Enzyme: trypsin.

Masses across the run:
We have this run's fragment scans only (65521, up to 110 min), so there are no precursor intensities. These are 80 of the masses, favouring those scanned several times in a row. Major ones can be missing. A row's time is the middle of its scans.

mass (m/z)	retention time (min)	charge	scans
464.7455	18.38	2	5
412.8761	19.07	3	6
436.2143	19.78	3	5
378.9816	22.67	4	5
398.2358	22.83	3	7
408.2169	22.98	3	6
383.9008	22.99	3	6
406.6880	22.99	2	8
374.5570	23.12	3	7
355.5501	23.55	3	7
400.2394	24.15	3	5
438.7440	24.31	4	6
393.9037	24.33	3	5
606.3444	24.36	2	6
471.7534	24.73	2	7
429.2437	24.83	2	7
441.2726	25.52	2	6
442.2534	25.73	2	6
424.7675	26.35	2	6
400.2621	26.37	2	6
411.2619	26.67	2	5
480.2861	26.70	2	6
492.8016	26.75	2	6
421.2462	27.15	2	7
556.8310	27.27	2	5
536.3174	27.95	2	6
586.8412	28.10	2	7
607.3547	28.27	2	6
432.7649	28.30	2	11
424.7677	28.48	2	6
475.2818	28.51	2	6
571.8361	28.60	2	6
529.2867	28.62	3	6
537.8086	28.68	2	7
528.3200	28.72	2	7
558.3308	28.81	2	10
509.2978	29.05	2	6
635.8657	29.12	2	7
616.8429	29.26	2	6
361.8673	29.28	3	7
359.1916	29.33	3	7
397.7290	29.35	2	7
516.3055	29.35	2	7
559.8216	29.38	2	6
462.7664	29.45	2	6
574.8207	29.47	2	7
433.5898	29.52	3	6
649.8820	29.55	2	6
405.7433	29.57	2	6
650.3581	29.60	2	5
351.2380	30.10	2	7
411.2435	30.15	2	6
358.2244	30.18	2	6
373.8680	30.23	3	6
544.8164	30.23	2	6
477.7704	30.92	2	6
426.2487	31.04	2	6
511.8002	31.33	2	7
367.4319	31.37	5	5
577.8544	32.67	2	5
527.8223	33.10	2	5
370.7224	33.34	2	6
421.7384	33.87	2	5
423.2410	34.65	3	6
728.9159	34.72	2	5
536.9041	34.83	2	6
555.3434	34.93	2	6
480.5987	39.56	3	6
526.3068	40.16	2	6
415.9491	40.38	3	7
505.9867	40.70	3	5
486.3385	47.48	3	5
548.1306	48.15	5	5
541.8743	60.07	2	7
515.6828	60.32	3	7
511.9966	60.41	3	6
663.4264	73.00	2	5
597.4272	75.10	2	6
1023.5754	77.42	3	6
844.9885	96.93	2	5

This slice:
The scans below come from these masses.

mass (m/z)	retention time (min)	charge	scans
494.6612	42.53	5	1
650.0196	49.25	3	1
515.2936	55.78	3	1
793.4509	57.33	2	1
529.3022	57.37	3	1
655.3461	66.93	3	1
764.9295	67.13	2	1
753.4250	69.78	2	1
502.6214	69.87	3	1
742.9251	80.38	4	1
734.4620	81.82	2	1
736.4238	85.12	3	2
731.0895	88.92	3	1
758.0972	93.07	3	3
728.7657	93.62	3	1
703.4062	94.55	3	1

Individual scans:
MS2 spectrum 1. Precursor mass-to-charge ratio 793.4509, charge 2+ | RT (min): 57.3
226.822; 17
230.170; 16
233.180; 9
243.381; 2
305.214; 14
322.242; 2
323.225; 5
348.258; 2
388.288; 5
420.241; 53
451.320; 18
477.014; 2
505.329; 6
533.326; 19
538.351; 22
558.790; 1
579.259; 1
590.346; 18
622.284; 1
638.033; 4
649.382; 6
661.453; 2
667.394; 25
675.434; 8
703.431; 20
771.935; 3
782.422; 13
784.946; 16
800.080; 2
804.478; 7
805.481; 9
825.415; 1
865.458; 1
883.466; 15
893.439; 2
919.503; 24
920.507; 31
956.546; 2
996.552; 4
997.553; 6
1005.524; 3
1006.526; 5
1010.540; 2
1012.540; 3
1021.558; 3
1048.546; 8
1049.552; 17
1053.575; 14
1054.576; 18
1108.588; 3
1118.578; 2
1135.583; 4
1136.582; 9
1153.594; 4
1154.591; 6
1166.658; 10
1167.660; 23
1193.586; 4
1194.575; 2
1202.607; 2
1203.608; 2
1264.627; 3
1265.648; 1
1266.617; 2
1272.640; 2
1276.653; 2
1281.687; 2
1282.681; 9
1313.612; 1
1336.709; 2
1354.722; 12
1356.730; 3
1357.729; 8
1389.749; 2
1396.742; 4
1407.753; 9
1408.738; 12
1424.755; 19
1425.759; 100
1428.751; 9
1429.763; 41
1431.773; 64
Candidate: (tmtpro)-DLGLTDESK(tmtpro)
Reliability: 0.99
Fragment matches: 451.320 -> y(1) | 538.351 -> y(2) | 667.394 -> y(3) | 782.422 -> y(4) | 883.466 -> y(5) | 996.552 -> y(6) | 1053.575 -> y(7) | 1166.658 -> y(8) | 420.241 -> b(1) | 533.326 -> b(2) | 590.346 -> b(3) | 703.431 -> b(4) | 804.478 -> b(5) | 919.503 -> b(6) | 1048.546 -> b(7) | 1135.583 -> b(8) | 649.382 -> y(3)-H2O | 865.458 -> y(5)-H2O | 505.329 -> a(2) | 675.434 -> a(4) | 305.214 -> whole tag | 1054.576 -> y(7) isotope

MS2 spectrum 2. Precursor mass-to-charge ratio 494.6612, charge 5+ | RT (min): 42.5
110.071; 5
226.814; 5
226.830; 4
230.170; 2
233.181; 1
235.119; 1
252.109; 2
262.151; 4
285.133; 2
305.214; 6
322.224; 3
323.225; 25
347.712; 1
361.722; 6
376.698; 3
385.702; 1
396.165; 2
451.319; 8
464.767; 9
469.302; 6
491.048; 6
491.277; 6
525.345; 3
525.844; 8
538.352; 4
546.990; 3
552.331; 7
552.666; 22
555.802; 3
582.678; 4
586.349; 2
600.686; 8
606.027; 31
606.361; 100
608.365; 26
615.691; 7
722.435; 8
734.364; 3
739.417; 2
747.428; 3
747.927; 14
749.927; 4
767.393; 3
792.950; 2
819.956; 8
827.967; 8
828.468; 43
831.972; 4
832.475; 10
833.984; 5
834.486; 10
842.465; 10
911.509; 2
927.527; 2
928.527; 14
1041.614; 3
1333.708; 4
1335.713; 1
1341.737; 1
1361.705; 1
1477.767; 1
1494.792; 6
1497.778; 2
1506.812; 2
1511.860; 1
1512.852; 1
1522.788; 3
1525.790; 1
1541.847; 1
Candidate: (tmtpro)-EGDQVEFHLHNHPSSK(tmtpro)
Reliability: 0.90
Fragment matches: 451.319 -> y(1) | 538.352 -> y(2) | 722.435 -> y(4) | 361.722 -> y(4)(2+) | 555.802 -> y(7)(2+) | 491.277 -> b(2) | 734.364 -> b(4) | 842.465 -> y(5)-NH3 | 110.071 -> Imm-H | 305.214 -> whole tag

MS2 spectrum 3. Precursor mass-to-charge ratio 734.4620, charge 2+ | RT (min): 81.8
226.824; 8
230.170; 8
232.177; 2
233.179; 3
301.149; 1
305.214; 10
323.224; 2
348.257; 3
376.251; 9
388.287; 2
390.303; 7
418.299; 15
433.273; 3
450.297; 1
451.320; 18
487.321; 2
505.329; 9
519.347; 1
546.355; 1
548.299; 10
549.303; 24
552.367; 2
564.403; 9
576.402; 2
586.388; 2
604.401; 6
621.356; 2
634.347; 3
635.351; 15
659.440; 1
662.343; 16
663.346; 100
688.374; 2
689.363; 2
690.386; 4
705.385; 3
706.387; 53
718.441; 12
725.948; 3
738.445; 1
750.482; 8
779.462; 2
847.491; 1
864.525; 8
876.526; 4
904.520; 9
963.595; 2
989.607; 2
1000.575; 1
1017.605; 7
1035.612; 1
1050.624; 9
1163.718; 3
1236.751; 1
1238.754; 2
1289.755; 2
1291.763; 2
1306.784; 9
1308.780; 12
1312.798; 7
Candidate: (tmtpro)-ISVNWLK(tmtpro)
Reliability: 0.99
Fragment matches: 451.320 -> y(1) | 564.403 -> y(2) | 750.482 -> y(3) | 864.525 -> y(4) | 963.595 -> y(5) | 1050.624 -> y(6) | 418.299 -> b(1) | 505.329 -> b(2) | 604.401 -> b(3) | 718.441 -> b(4) | 904.520 -> b(5) | 1017.605 -> b(6) | 847.491 -> y(4)-NH3 | 487.321 -> b(2)-H2O | 586.388 -> b(3)-H2O | 1000.575 -> b(6)-NH3 | 390.303 -> a(1) | 576.402 -> a(3) | 876.526 -> a(5) | 989.607 -> a(6) | 725.948 -> p-NH3(2+) | 301.149 -> int(SVN) | 305.214 -> whole tag

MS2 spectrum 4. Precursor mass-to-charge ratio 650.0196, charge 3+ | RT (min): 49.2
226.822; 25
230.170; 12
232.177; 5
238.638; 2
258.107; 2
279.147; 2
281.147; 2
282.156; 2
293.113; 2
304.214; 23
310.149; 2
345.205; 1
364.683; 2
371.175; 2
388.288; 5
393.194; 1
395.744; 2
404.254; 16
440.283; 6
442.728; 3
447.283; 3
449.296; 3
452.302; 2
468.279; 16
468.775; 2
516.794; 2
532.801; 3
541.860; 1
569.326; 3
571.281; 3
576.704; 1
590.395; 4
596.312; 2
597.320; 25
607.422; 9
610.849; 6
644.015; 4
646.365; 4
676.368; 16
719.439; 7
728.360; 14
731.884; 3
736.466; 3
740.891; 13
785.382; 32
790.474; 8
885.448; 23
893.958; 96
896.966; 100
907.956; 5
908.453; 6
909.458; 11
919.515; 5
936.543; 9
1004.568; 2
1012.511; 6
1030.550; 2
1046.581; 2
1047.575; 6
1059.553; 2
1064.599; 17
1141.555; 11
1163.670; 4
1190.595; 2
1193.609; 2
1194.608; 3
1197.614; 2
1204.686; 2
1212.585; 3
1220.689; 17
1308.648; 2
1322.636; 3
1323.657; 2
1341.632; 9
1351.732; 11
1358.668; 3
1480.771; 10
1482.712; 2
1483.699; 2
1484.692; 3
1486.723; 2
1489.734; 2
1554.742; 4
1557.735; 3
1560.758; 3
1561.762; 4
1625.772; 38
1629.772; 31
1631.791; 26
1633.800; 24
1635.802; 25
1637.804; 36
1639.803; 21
Candidate: (tmtpro)-YEMGVQEAEK(tmtpro)R
Reliability: 0.99
Fragment matches: 607.422 -> y(2) | 304.214 -> y(2)(2+) | 736.466 -> y(3) | 404.254 -> y(4)(2+) | 936.543 -> y(5) | 468.775 -> y(5)(2+) | 1064.599 -> y(6) | 532.801 -> y(6)(2+) | 1163.670 -> y(7) | 1220.689 -> y(8) | 610.849 -> y(8)(2+) | 1351.732 -> y(9) | 676.368 -> y(9)(2+) | 1480.771 -> y(10) | 740.891 -> y(10)(2+) | 468.279 -> b(1) | 597.320 -> b(2) | 728.360 -> b(3) | 785.382 -> b(4) | 1012.511 -> b(6) | 1141.555 -> b(7) | 1212.585 -> b(8) | 1341.632 -> b(9) | 590.395 -> y(2)-NH3 | 719.439 -> y(3)-NH3 | 790.474 -> y(4)-NH3 | 395.744 -> y(4)-NH3(2+) | 919.515 -> y(5)-NH3 | 1046.581 -> y(6)-H2O | 1047.575 -> y(6)-NH3 | 731.884 -> y(10)-H2O(2+) | 440.283 -> a(1) | 569.326 -> a(2) | 644.015 -> p-H2O(3+)

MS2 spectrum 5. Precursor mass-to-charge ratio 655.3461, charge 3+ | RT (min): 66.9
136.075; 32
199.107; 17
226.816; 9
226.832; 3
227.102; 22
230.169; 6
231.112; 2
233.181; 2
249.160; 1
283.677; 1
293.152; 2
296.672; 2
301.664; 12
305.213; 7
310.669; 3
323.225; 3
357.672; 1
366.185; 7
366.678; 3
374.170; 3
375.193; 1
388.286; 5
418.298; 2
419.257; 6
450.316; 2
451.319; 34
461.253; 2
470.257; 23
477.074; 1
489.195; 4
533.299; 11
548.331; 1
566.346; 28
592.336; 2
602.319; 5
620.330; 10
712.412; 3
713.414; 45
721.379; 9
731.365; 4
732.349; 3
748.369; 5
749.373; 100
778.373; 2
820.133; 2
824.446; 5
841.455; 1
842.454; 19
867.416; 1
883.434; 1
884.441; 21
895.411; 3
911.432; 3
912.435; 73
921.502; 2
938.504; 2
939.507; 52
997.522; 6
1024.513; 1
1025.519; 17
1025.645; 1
Candidate: (tmtpro)-NNSEYIPEFDK(tmtpro)
Reliability: 0.99
Fragment matches: 451.319 -> y(1) | 566.346 -> y(2) | 283.677 -> y(2)(2+) | 713.414 -> y(3) | 842.454 -> y(4) | 939.507 -> y(5) | 470.257 -> y(5)(2+) | 419.257 -> b(1) | 533.299 -> b(2) | 620.330 -> b(3) | 749.373 -> b(4) | 912.435 -> b(5) | 1025.519 -> b(6) | 548.331 -> y(2)-H2O | 824.446 -> y(4)-H2O | 921.502 -> y(5)-H2O | 461.253 -> y(5)-H2O(2+) | 602.319 -> b(3)-H2O | 731.365 -> b(4)-H2O | 732.349 -> b(4)-NH3 | 895.411 -> b(5)-NH3 | 592.336 -> a(3) | 721.379 -> a(4) | 884.441 -> a(5) | 997.522 -> a(6) | 199.107 -> int(PE-CO) | 227.102 -> int(PE) | 374.170 -> int(PEF) | 489.195 -> int(PEFD) | 136.075 -> Imm-Y | 305.213 -> whole tag

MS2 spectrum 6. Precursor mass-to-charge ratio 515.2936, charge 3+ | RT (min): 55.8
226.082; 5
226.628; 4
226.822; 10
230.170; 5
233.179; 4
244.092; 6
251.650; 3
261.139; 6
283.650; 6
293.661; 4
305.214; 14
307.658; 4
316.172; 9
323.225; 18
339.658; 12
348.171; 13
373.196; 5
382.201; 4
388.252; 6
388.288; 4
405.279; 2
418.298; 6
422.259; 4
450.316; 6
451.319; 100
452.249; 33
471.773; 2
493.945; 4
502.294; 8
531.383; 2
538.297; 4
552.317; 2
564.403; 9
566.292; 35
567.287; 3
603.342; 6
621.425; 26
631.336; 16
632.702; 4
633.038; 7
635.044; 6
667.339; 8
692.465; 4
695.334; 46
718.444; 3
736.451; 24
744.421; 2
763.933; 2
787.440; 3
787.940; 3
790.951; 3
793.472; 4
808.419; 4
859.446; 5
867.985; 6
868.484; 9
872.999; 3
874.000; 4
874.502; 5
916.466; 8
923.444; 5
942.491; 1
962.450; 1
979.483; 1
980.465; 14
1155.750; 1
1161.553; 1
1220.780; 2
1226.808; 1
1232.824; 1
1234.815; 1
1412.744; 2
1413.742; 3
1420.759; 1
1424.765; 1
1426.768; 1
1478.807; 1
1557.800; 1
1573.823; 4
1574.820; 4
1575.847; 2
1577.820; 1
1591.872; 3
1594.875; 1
Candidate: (tmtpro)-M(ox)NELDGIK(tmtpro)
Reliability: 0.99
Fragment matches: 451.319 -> y(1) | 564.403 -> y(2) | 621.425 -> y(3) | 736.451 -> y(4) | 452.249 -> b(1) | 566.292 -> b(2) | 695.334 -> b(3) | 808.419 -> b(4) | 923.444 -> b(5) | 980.465 -> b(6) | 718.444 -> y(4)-H2O | 502.294 -> b(2)-CH4SO | 631.336 -> b(3)-CH4SO | 744.421 -> b(4)-CH4SO | 859.446 -> b(5)-CH4SO | 916.466 -> b(6)-CH4SO | 962.450 -> b(6)-H2O | 538.297 -> a(2) | 667.339 -> a(3) | 226.082 -> int(NE-H2O) | 244.092 -> int(NE) | 305.214 -> whole tag

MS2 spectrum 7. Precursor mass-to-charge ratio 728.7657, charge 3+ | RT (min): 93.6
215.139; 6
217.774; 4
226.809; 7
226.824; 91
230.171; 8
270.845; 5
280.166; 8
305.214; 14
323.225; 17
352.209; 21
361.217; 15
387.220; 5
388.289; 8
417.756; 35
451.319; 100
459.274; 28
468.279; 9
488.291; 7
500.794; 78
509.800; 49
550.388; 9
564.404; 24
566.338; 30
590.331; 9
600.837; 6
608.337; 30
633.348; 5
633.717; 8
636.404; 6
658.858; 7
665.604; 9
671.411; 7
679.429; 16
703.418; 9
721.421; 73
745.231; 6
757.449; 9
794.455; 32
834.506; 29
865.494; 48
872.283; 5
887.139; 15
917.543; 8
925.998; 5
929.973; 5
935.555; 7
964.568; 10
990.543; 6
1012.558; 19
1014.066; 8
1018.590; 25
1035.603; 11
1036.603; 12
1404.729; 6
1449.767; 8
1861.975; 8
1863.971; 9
Candidate: (tmtpro)-AMTLLTTLAVADDIK(tmtpro)
Reliability: 0.99
Fragment matches: 451.319 -> y(1) | 564.404 -> y(2) | 679.429 -> y(3) | 794.455 -> y(4) | 865.494 -> y(5) | 964.568 -> y(6) | 1035.603 -> y(7) | 608.337 -> b(3) | 721.421 -> b(4) | 834.506 -> b(5) | 935.555 -> b(6) | 1036.603 -> b(7) | 566.338 -> y(8)-NH3(2+) | 590.331 -> b(3)-H2O | 703.418 -> b(4)-H2O | 917.543 -> b(6)-H2O | 1018.590 -> b(7)-H2O | 215.139 -> int(TL) | 387.220 -> int(TTLA) | 305.214 -> whole tag

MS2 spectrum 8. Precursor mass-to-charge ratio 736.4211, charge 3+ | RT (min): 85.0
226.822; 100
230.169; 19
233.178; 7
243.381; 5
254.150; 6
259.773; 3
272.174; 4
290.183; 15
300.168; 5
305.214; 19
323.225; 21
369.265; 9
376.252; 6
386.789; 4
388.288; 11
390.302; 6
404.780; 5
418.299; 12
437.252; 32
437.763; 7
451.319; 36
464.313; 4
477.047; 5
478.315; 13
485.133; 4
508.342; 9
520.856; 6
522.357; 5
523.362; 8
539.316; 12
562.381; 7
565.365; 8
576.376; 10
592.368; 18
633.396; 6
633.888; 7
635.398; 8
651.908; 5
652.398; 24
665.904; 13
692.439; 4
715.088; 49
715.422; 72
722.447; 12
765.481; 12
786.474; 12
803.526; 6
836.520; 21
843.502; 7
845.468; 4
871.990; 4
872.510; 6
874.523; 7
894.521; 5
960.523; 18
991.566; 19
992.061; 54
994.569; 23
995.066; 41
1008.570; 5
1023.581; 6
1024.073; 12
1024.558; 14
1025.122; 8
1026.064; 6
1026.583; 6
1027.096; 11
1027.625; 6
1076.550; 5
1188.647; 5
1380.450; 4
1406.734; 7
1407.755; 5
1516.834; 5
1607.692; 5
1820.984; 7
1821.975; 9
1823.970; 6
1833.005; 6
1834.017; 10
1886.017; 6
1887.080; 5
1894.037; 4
Candidate: (tmtpro)-K(tmtpro)AFIDFLQNTVM(ox)R
Reliability: 0.90
Fragment matches: 369.265 -> b(1)(2+) | 404.780 -> b(2)(2+) | 478.315 -> b(3)(2+) | 592.368 -> b(5)(2+) | 665.904 -> b(6)(2+) | 722.447 -> b(7)(2+) | 786.474 -> b(8)(2+) | 843.502 -> b(9)(2+) | 960.523 -> y(8)-CH4SO | 1406.734 -> y(12)-CH4SO | 1008.570 -> b(12)-NH3(2+) | 715.088 -> p-CH4SO(3+) | 305.214 -> whole tag | 715.422 -> p-CH4SO(3+) isotope

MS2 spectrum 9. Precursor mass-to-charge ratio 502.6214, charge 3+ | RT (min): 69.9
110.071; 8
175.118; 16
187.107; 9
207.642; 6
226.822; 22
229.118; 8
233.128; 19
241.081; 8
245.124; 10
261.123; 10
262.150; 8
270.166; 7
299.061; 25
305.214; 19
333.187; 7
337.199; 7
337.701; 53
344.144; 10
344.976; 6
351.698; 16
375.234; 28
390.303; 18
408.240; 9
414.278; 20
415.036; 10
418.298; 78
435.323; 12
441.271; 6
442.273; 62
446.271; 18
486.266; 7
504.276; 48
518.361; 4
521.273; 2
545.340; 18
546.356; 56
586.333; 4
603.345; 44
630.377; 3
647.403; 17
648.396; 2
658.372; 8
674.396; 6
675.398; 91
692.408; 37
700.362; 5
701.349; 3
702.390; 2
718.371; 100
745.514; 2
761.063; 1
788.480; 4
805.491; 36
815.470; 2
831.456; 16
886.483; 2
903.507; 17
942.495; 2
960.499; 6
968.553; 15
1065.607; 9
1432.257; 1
Candidate: (tmtpro)-IQEIDVELSR
Reliability: 0.99
Fragment matches: 175.118 -> y(1) | 262.150 -> y(2) | 375.234 -> y(3) | 504.276 -> y(4) | 603.345 -> y(5) | 718.371 -> y(6) | 831.456 -> y(7) | 960.499 -> y(8) | 418.298 -> b(1) | 546.356 -> b(2) | 675.398 -> b(3) | 788.480 -> b(4) | 903.507 -> b(5) | 245.124 -> y(2)-NH3 | 486.266 -> y(4)-H2O | 700.362 -> y(6)-H2O | 701.349 -> y(6)-NH3 | 942.495 -> y(8)-H2O | 658.372 -> b(3)-NH3 | 886.483 -> b(5)-NH3 | 390.303 -> a(1) | 518.361 -> a(2) | 647.403 -> a(3) | 229.118 -> int(ID) | 344.144 -> int(DVE) | 305.214 -> whole tag
Looks chimeric with: (tmtpro)-HPYLFVIGTR (3+), giving 333.187 -> y(3) | 446.271 -> y(4) | 545.340 -> y(5) | 692.408 -> y(6) | 702.390 -> b(3) | 805.491 -> y(7) | 815.470 -> b(4) | 968.553 -> y(8) | 1065.607 -> y(9)

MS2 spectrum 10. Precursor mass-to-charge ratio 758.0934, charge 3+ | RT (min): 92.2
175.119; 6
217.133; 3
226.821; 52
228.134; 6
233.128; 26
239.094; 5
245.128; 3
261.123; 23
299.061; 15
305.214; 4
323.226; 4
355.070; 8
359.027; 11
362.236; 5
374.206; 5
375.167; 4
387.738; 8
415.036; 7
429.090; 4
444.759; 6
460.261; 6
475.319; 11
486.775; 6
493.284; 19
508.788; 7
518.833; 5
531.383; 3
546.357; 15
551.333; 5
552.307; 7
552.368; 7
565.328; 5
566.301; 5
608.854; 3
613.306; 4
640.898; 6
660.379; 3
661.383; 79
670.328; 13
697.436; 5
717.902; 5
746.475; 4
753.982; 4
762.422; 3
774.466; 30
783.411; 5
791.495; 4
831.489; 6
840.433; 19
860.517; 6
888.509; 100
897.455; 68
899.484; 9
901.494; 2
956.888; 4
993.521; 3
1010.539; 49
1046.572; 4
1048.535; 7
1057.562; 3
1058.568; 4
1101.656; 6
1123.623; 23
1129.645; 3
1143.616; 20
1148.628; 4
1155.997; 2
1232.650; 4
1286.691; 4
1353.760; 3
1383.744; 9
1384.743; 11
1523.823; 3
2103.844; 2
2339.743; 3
Candidate: (tmtpro)-GLADLNPYILGGLGQFYR with an M+1 precursor
Reliability: 0.90
Fragment matches: 175.119 -> y(1) | 613.306 -> y(4) | 670.328 -> y(5) | 783.411 -> y(6) | 840.433 -> y(7) | 897.455 -> y(8) | 1010.539 -> y(9) | 1123.623 -> y(10) | 1286.691 -> y(11) | 1383.744 -> y(12) | 362.236 -> b(1) | 475.319 -> b(2) | 546.357 -> b(3) | 661.383 -> b(4) | 774.466 -> b(5) | 888.509 -> b(6) | 1148.628 -> b(8) | 993.521 -> y(9)-NH3 | 746.475 -> a(5) | 860.517 -> a(6) | 228.134 -> int(LN) | 233.128 -> int(PY-CO) | 261.123 -> int(PY) | 374.206 -> int(PYI) | 375.167 -> int(NPY) | 305.214 -> whole tag | 1384.743 -> y(12) isotope

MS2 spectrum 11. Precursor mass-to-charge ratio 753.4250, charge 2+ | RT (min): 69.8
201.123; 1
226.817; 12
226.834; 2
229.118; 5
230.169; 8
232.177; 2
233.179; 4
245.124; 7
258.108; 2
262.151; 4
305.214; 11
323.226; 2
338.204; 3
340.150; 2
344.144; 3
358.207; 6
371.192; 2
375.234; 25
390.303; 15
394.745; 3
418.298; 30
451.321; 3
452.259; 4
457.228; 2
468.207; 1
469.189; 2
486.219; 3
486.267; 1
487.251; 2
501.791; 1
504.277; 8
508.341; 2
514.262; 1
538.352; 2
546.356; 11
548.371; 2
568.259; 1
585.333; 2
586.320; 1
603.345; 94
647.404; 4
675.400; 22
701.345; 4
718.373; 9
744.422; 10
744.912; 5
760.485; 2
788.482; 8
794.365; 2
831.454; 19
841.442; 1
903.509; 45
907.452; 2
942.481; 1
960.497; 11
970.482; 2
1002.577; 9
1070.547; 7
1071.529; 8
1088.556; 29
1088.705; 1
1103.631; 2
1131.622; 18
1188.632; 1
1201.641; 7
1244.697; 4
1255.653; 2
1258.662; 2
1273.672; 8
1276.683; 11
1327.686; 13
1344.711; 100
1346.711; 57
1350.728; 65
The same neutral mass as scan 9, in a different charge state and at about the same time. Recurring here: scan 9's b(5), y(2), y(3), y(4), y(5), y(6), y(7) and y(8).
Candidate: (tmtpro)-IQEIDVELSR
Reliability: 0.99
Fragment matches: 262.151 -> y(2) | 375.234 -> y(3) | 504.277 -> y(4) | 603.345 -> y(5) | 718.373 -> y(6) | 831.454 -> y(7) | 960.497 -> y(8) | 1088.556 -> y(9) | 418.298 -> b(1) | 546.356 -> b(2) | 675.400 -> b(3) | 788.482 -> b(4) | 903.509 -> b(5) | 1002.577 -> b(6) | 1131.622 -> b(7) | 1244.697 -> b(8) | 245.124 -> y(2)-NH3 | 358.207 -> y(3)-NH3 | 486.267 -> y(4)-H2O | 487.251 -> y(4)-NH3 | 585.333 -> y(5)-H2O | 586.320 -> y(5)-NH3 | 701.345 -> y(6)-NH3 | 942.481 -> y(8)-H2O | 1070.547 -> y(9)-H2O | 1071.529 -> y(9)-NH3 | 390.303 -> a(1) | 647.404 -> a(3) | 760.485 -> a(4) | 1103.631 -> a(7) | 744.422 -> p-H2O(2+) | 744.912 -> p-NH3(2+) | 201.123 -> int(LS) | 229.118 -> int(ID) | 258.108 -> int(QE) | 344.144 -> int(DVE) | 371.192 -> int(QEI) | 457.228 -> int(EIDV) | 486.219 -> int(QEID) | 305.214 -> whole tag

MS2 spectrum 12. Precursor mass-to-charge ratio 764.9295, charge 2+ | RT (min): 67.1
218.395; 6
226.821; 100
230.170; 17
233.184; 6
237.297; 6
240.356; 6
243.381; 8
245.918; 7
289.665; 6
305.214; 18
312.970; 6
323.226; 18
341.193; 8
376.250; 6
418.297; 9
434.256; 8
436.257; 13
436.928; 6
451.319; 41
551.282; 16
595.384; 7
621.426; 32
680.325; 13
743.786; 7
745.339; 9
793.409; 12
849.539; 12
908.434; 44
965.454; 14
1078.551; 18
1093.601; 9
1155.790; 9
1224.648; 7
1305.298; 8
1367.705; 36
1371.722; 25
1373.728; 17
Relative to scan 6, the neutral mass is about 15.01 Da lighter. The peaks in common include scan 6's y(1) and y(3). Shifted by that mass: scan 6's b(2) to 551.282, b(3) to 680.325, b(4) to 793.409, b(5) to 908.434, b(6) to 965.454.
Candidate: (tmtpro)-MN(deam)ELDGIK(tmtpro)
Reliability: 0.99
Fragment matches: 451.319 -> y(1) | 621.426 -> y(3) | 849.539 -> y(5) | 1093.601 -> y(7) | 436.257 -> b(1) | 551.282 -> b(2) | 680.325 -> b(3) | 793.409 -> b(4) | 908.434 -> b(5) | 965.454 -> b(6) | 1078.551 -> b(7) | 305.214 -> whole tag

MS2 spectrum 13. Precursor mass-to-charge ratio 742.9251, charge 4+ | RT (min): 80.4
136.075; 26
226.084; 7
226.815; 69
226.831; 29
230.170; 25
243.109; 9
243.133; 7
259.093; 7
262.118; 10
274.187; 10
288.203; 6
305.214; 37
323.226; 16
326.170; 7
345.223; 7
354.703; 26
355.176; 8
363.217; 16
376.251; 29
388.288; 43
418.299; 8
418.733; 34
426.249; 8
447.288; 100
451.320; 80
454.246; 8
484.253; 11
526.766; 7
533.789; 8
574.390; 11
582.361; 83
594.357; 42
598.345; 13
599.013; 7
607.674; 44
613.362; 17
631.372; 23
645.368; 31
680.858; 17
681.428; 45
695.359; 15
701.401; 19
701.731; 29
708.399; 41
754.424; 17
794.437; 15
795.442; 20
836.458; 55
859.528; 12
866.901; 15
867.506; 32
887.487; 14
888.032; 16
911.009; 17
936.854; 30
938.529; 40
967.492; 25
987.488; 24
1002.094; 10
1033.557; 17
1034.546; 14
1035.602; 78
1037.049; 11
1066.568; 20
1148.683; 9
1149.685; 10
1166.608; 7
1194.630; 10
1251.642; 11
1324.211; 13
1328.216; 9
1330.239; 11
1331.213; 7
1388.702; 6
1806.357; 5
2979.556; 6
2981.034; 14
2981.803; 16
Candidate: (tmtpro)-AAFNQMVQGHK(tmtpro)LPAWVMK(tmtpro)
Reliability: 0.99
Fragment matches: 451.320 -> y(1) | 582.361 -> y(2) | 681.428 -> y(3) | 867.506 -> y(4) | 1035.602 -> y(6) | 1148.683 -> y(7) | 859.528 -> y(9)(2+) | 888.032 -> y(10)(2+) | 376.251 -> b(1) | 447.288 -> b(2) | 594.357 -> b(3) | 708.399 -> b(4) | 836.458 -> b(5) | 967.492 -> b(6) | 1066.568 -> b(7) | 1194.630 -> b(8) | 1251.642 -> b(9) | 1388.702 -> b(10) | 911.009 -> b(11)(2+) | 607.674 -> b(11)(3+) | 645.368 -> b(12)(3+) | 701.401 -> b(14)(3+) | 243.109 -> int(NQ) | 262.118 -> int(FN) | 355.176 -> int(PAW) | 454.246 -> int(PAWV) | 305.214 -> whole tag | 701.731 -> b(14)(3+) isotope | 1149.685 -> y(7) isotope

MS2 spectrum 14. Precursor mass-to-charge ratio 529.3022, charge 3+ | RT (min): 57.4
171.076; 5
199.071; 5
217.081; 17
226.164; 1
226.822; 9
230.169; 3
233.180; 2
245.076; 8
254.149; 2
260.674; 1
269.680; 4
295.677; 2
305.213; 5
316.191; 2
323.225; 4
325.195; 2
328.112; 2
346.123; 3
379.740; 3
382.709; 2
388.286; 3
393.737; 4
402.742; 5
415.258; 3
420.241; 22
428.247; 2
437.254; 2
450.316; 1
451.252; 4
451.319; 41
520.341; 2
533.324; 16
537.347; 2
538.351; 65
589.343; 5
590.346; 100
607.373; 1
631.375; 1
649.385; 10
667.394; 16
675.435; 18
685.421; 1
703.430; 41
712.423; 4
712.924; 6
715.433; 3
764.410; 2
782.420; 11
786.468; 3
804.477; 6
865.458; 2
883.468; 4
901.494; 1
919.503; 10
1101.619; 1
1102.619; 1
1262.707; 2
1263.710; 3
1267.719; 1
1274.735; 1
Same neutral mass as scan 1, in a different charge state and at about the same time. Recurring here: that scan's b(4), b(5), b(6), y(1), y(2), y(3), y(4) and y(5).
Candidate: (tmtpro)-DLGLTDESK(tmtpro)
Reliability: 0.99
Fragment matches: 451.319 -> y(1) | 226.164 -> y(1)(2+) | 538.351 -> y(2) | 269.680 -> y(2)(2+) | 667.394 -> y(3) | 782.420 -> y(4) | 883.468 -> y(5) | 420.241 -> b(1) | 533.324 -> b(2) | 590.346 -> b(3) | 703.430 -> b(4) | 804.477 -> b(5) | 919.503 -> b(6) | 520.341 -> y(2)-H2O | 260.674 -> y(2)-H2O(2+) | 649.385 -> y(3)-H2O | 325.195 -> y(3)-H2O(2+) | 764.410 -> y(4)-H2O | 382.709 -> y(4)-H2O(2+) | 865.458 -> y(5)-H2O | 685.421 -> b(4)-H2O | 786.468 -> b(5)-H2O | 901.494 -> b(6)-H2O | 675.435 -> a(4) | 199.071 -> int(TD-H2O) | 217.081 -> int(TD) | 245.076 -> int(DE) | 328.112 -> int(TDE-H2O) | 346.123 -> int(TDE) | 305.213 -> whole tag

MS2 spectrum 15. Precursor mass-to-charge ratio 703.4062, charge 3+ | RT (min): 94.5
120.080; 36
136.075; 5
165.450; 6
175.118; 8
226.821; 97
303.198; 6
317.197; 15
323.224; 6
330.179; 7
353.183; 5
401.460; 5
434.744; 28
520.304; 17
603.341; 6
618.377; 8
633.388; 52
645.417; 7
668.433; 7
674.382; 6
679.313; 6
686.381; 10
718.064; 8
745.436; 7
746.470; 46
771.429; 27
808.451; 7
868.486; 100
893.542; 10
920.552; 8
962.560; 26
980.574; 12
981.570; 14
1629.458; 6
Candidate: (tmtpro)-NTLLFSFLPPASVLER
Reliability: 0.99
Fragment matches: 175.118 -> y(1) | 603.341 -> y(5) | 674.382 -> y(6) | 771.429 -> y(7) | 868.486 -> y(8) | 434.744 -> y(8)(2+) | 981.570 -> y(9) | 520.304 -> b(2) | 633.388 -> b(3) | 746.470 -> b(4) | 893.542 -> b(5) | 980.574 -> b(6) | 962.560 -> b(6)-H2O | 353.183 -> int(PPAS) | 120.080 -> Imm-F

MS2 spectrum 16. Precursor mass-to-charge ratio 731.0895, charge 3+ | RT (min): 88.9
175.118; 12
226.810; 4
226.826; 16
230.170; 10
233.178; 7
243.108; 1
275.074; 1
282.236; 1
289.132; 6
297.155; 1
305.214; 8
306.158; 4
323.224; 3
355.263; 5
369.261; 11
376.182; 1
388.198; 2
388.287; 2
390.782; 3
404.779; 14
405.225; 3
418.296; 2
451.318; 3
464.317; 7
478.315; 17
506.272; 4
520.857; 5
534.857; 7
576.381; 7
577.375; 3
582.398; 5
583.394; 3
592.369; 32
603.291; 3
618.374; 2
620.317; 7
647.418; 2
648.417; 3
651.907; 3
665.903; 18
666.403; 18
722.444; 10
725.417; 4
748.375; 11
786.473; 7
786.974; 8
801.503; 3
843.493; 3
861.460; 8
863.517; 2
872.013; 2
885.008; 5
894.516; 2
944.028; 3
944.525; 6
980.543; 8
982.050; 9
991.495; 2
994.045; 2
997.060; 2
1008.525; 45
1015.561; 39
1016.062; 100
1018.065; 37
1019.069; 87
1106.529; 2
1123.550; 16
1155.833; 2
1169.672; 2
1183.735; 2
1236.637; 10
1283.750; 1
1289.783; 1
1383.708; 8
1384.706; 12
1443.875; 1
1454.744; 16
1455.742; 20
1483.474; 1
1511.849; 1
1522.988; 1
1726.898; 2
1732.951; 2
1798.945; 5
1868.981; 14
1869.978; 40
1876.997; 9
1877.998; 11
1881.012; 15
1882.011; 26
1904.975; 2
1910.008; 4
Against scan 8, the neutral mass is about 15.99 Da lighter. The peaks in common include that scan's b(1)(2+), b(2)(2+), b(3)(2+), b(5)(2+), b(6)(2+), b(7)(2+), b(8)(2+) and b(9)(2+).
Candidate: (tmtpro)-K(tmtpro)AFIDFLQNTVMR
Reliability: 0.99
Fragment matches: 175.118 -> y(1) | 306.158 -> y(2) | 405.225 -> y(3) | 506.272 -> y(4) | 620.317 -> y(5) | 748.375 -> y(6) | 861.460 -> y(7) | 1008.525 -> y(8) | 1123.550 -> y(9) | 1236.637 -> y(10) | 1383.708 -> y(11) | 1454.744 -> y(12) | 369.261 -> b(1)(2+) | 404.779 -> b(2)(2+) | 478.315 -> b(3)(2+) | 534.857 -> b(4)(2+) | 1183.735 -> b(5) | 592.369 -> b(5)(2+) | 665.903 -> b(6)(2+) | 1443.875 -> b(7) | 722.444 -> b(7)(2+) | 786.473 -> b(8)(2+) | 843.493 -> b(9)(2+) | 289.132 -> y(2)-NH3 | 388.198 -> y(3)-NH3 | 603.291 -> y(5)-NH3 | 991.495 -> y(8)-NH3 | 1106.529 -> y(9)-NH3 | 885.008 -> b(10)-H2O(2+) | 725.417 -> p-NH3(3+) | 305.214 -> whole tag | 666.403 -> b(6)(2+) isotope | 786.974 -> b(8)(2+) isotope | 1384.706 -> y(11) isotope | 1455.742 -> y(12) isotope

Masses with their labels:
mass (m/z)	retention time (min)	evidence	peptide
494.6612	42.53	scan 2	(tmtpro)-EGDQVEFHLHNHPSSK(tmtpro)
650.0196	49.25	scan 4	(tmtpro)-YEMGVQEAEK(tmtpro)R
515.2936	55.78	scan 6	(tmtpro)-M(ox)NELDGIK(tmtpro)
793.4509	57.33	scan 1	(tmtpro)-DLGLTDESK(tmtpro)
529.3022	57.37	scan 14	(tmtpro)-DLGLTDESK(tmtpro)
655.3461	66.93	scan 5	(tmtpro)-NNSEYIPEFDK(tmtpro)
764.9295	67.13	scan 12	(tmtpro)-MN(deam)ELDGIK(tmtpro)
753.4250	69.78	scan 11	(tmtpro)-IQEIDVELSR
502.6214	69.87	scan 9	(tmtpro)-IQEIDVELSR
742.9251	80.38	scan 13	(tmtpro)-AAFNQMVQGHK(tmtpro)LPAWVMK(tmtpro)
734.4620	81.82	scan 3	(tmtpro)-ISVNWLK(tmtpro)
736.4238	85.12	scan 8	(tmtpro)-K(tmtpro)AFIDFLQNTVM(ox)R
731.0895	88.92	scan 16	(tmtpro)-K(tmtpro)AFIDFLQNTVMR
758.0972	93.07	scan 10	(tmtpro)-GLADLNPYILGGLGQFYR with an M+1 precursor
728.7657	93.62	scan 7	(tmtpro)-AMTLLTTLAVADDIK(tmtpro)
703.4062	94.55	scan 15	(tmtpro)-NTLLFSFLPPASVLER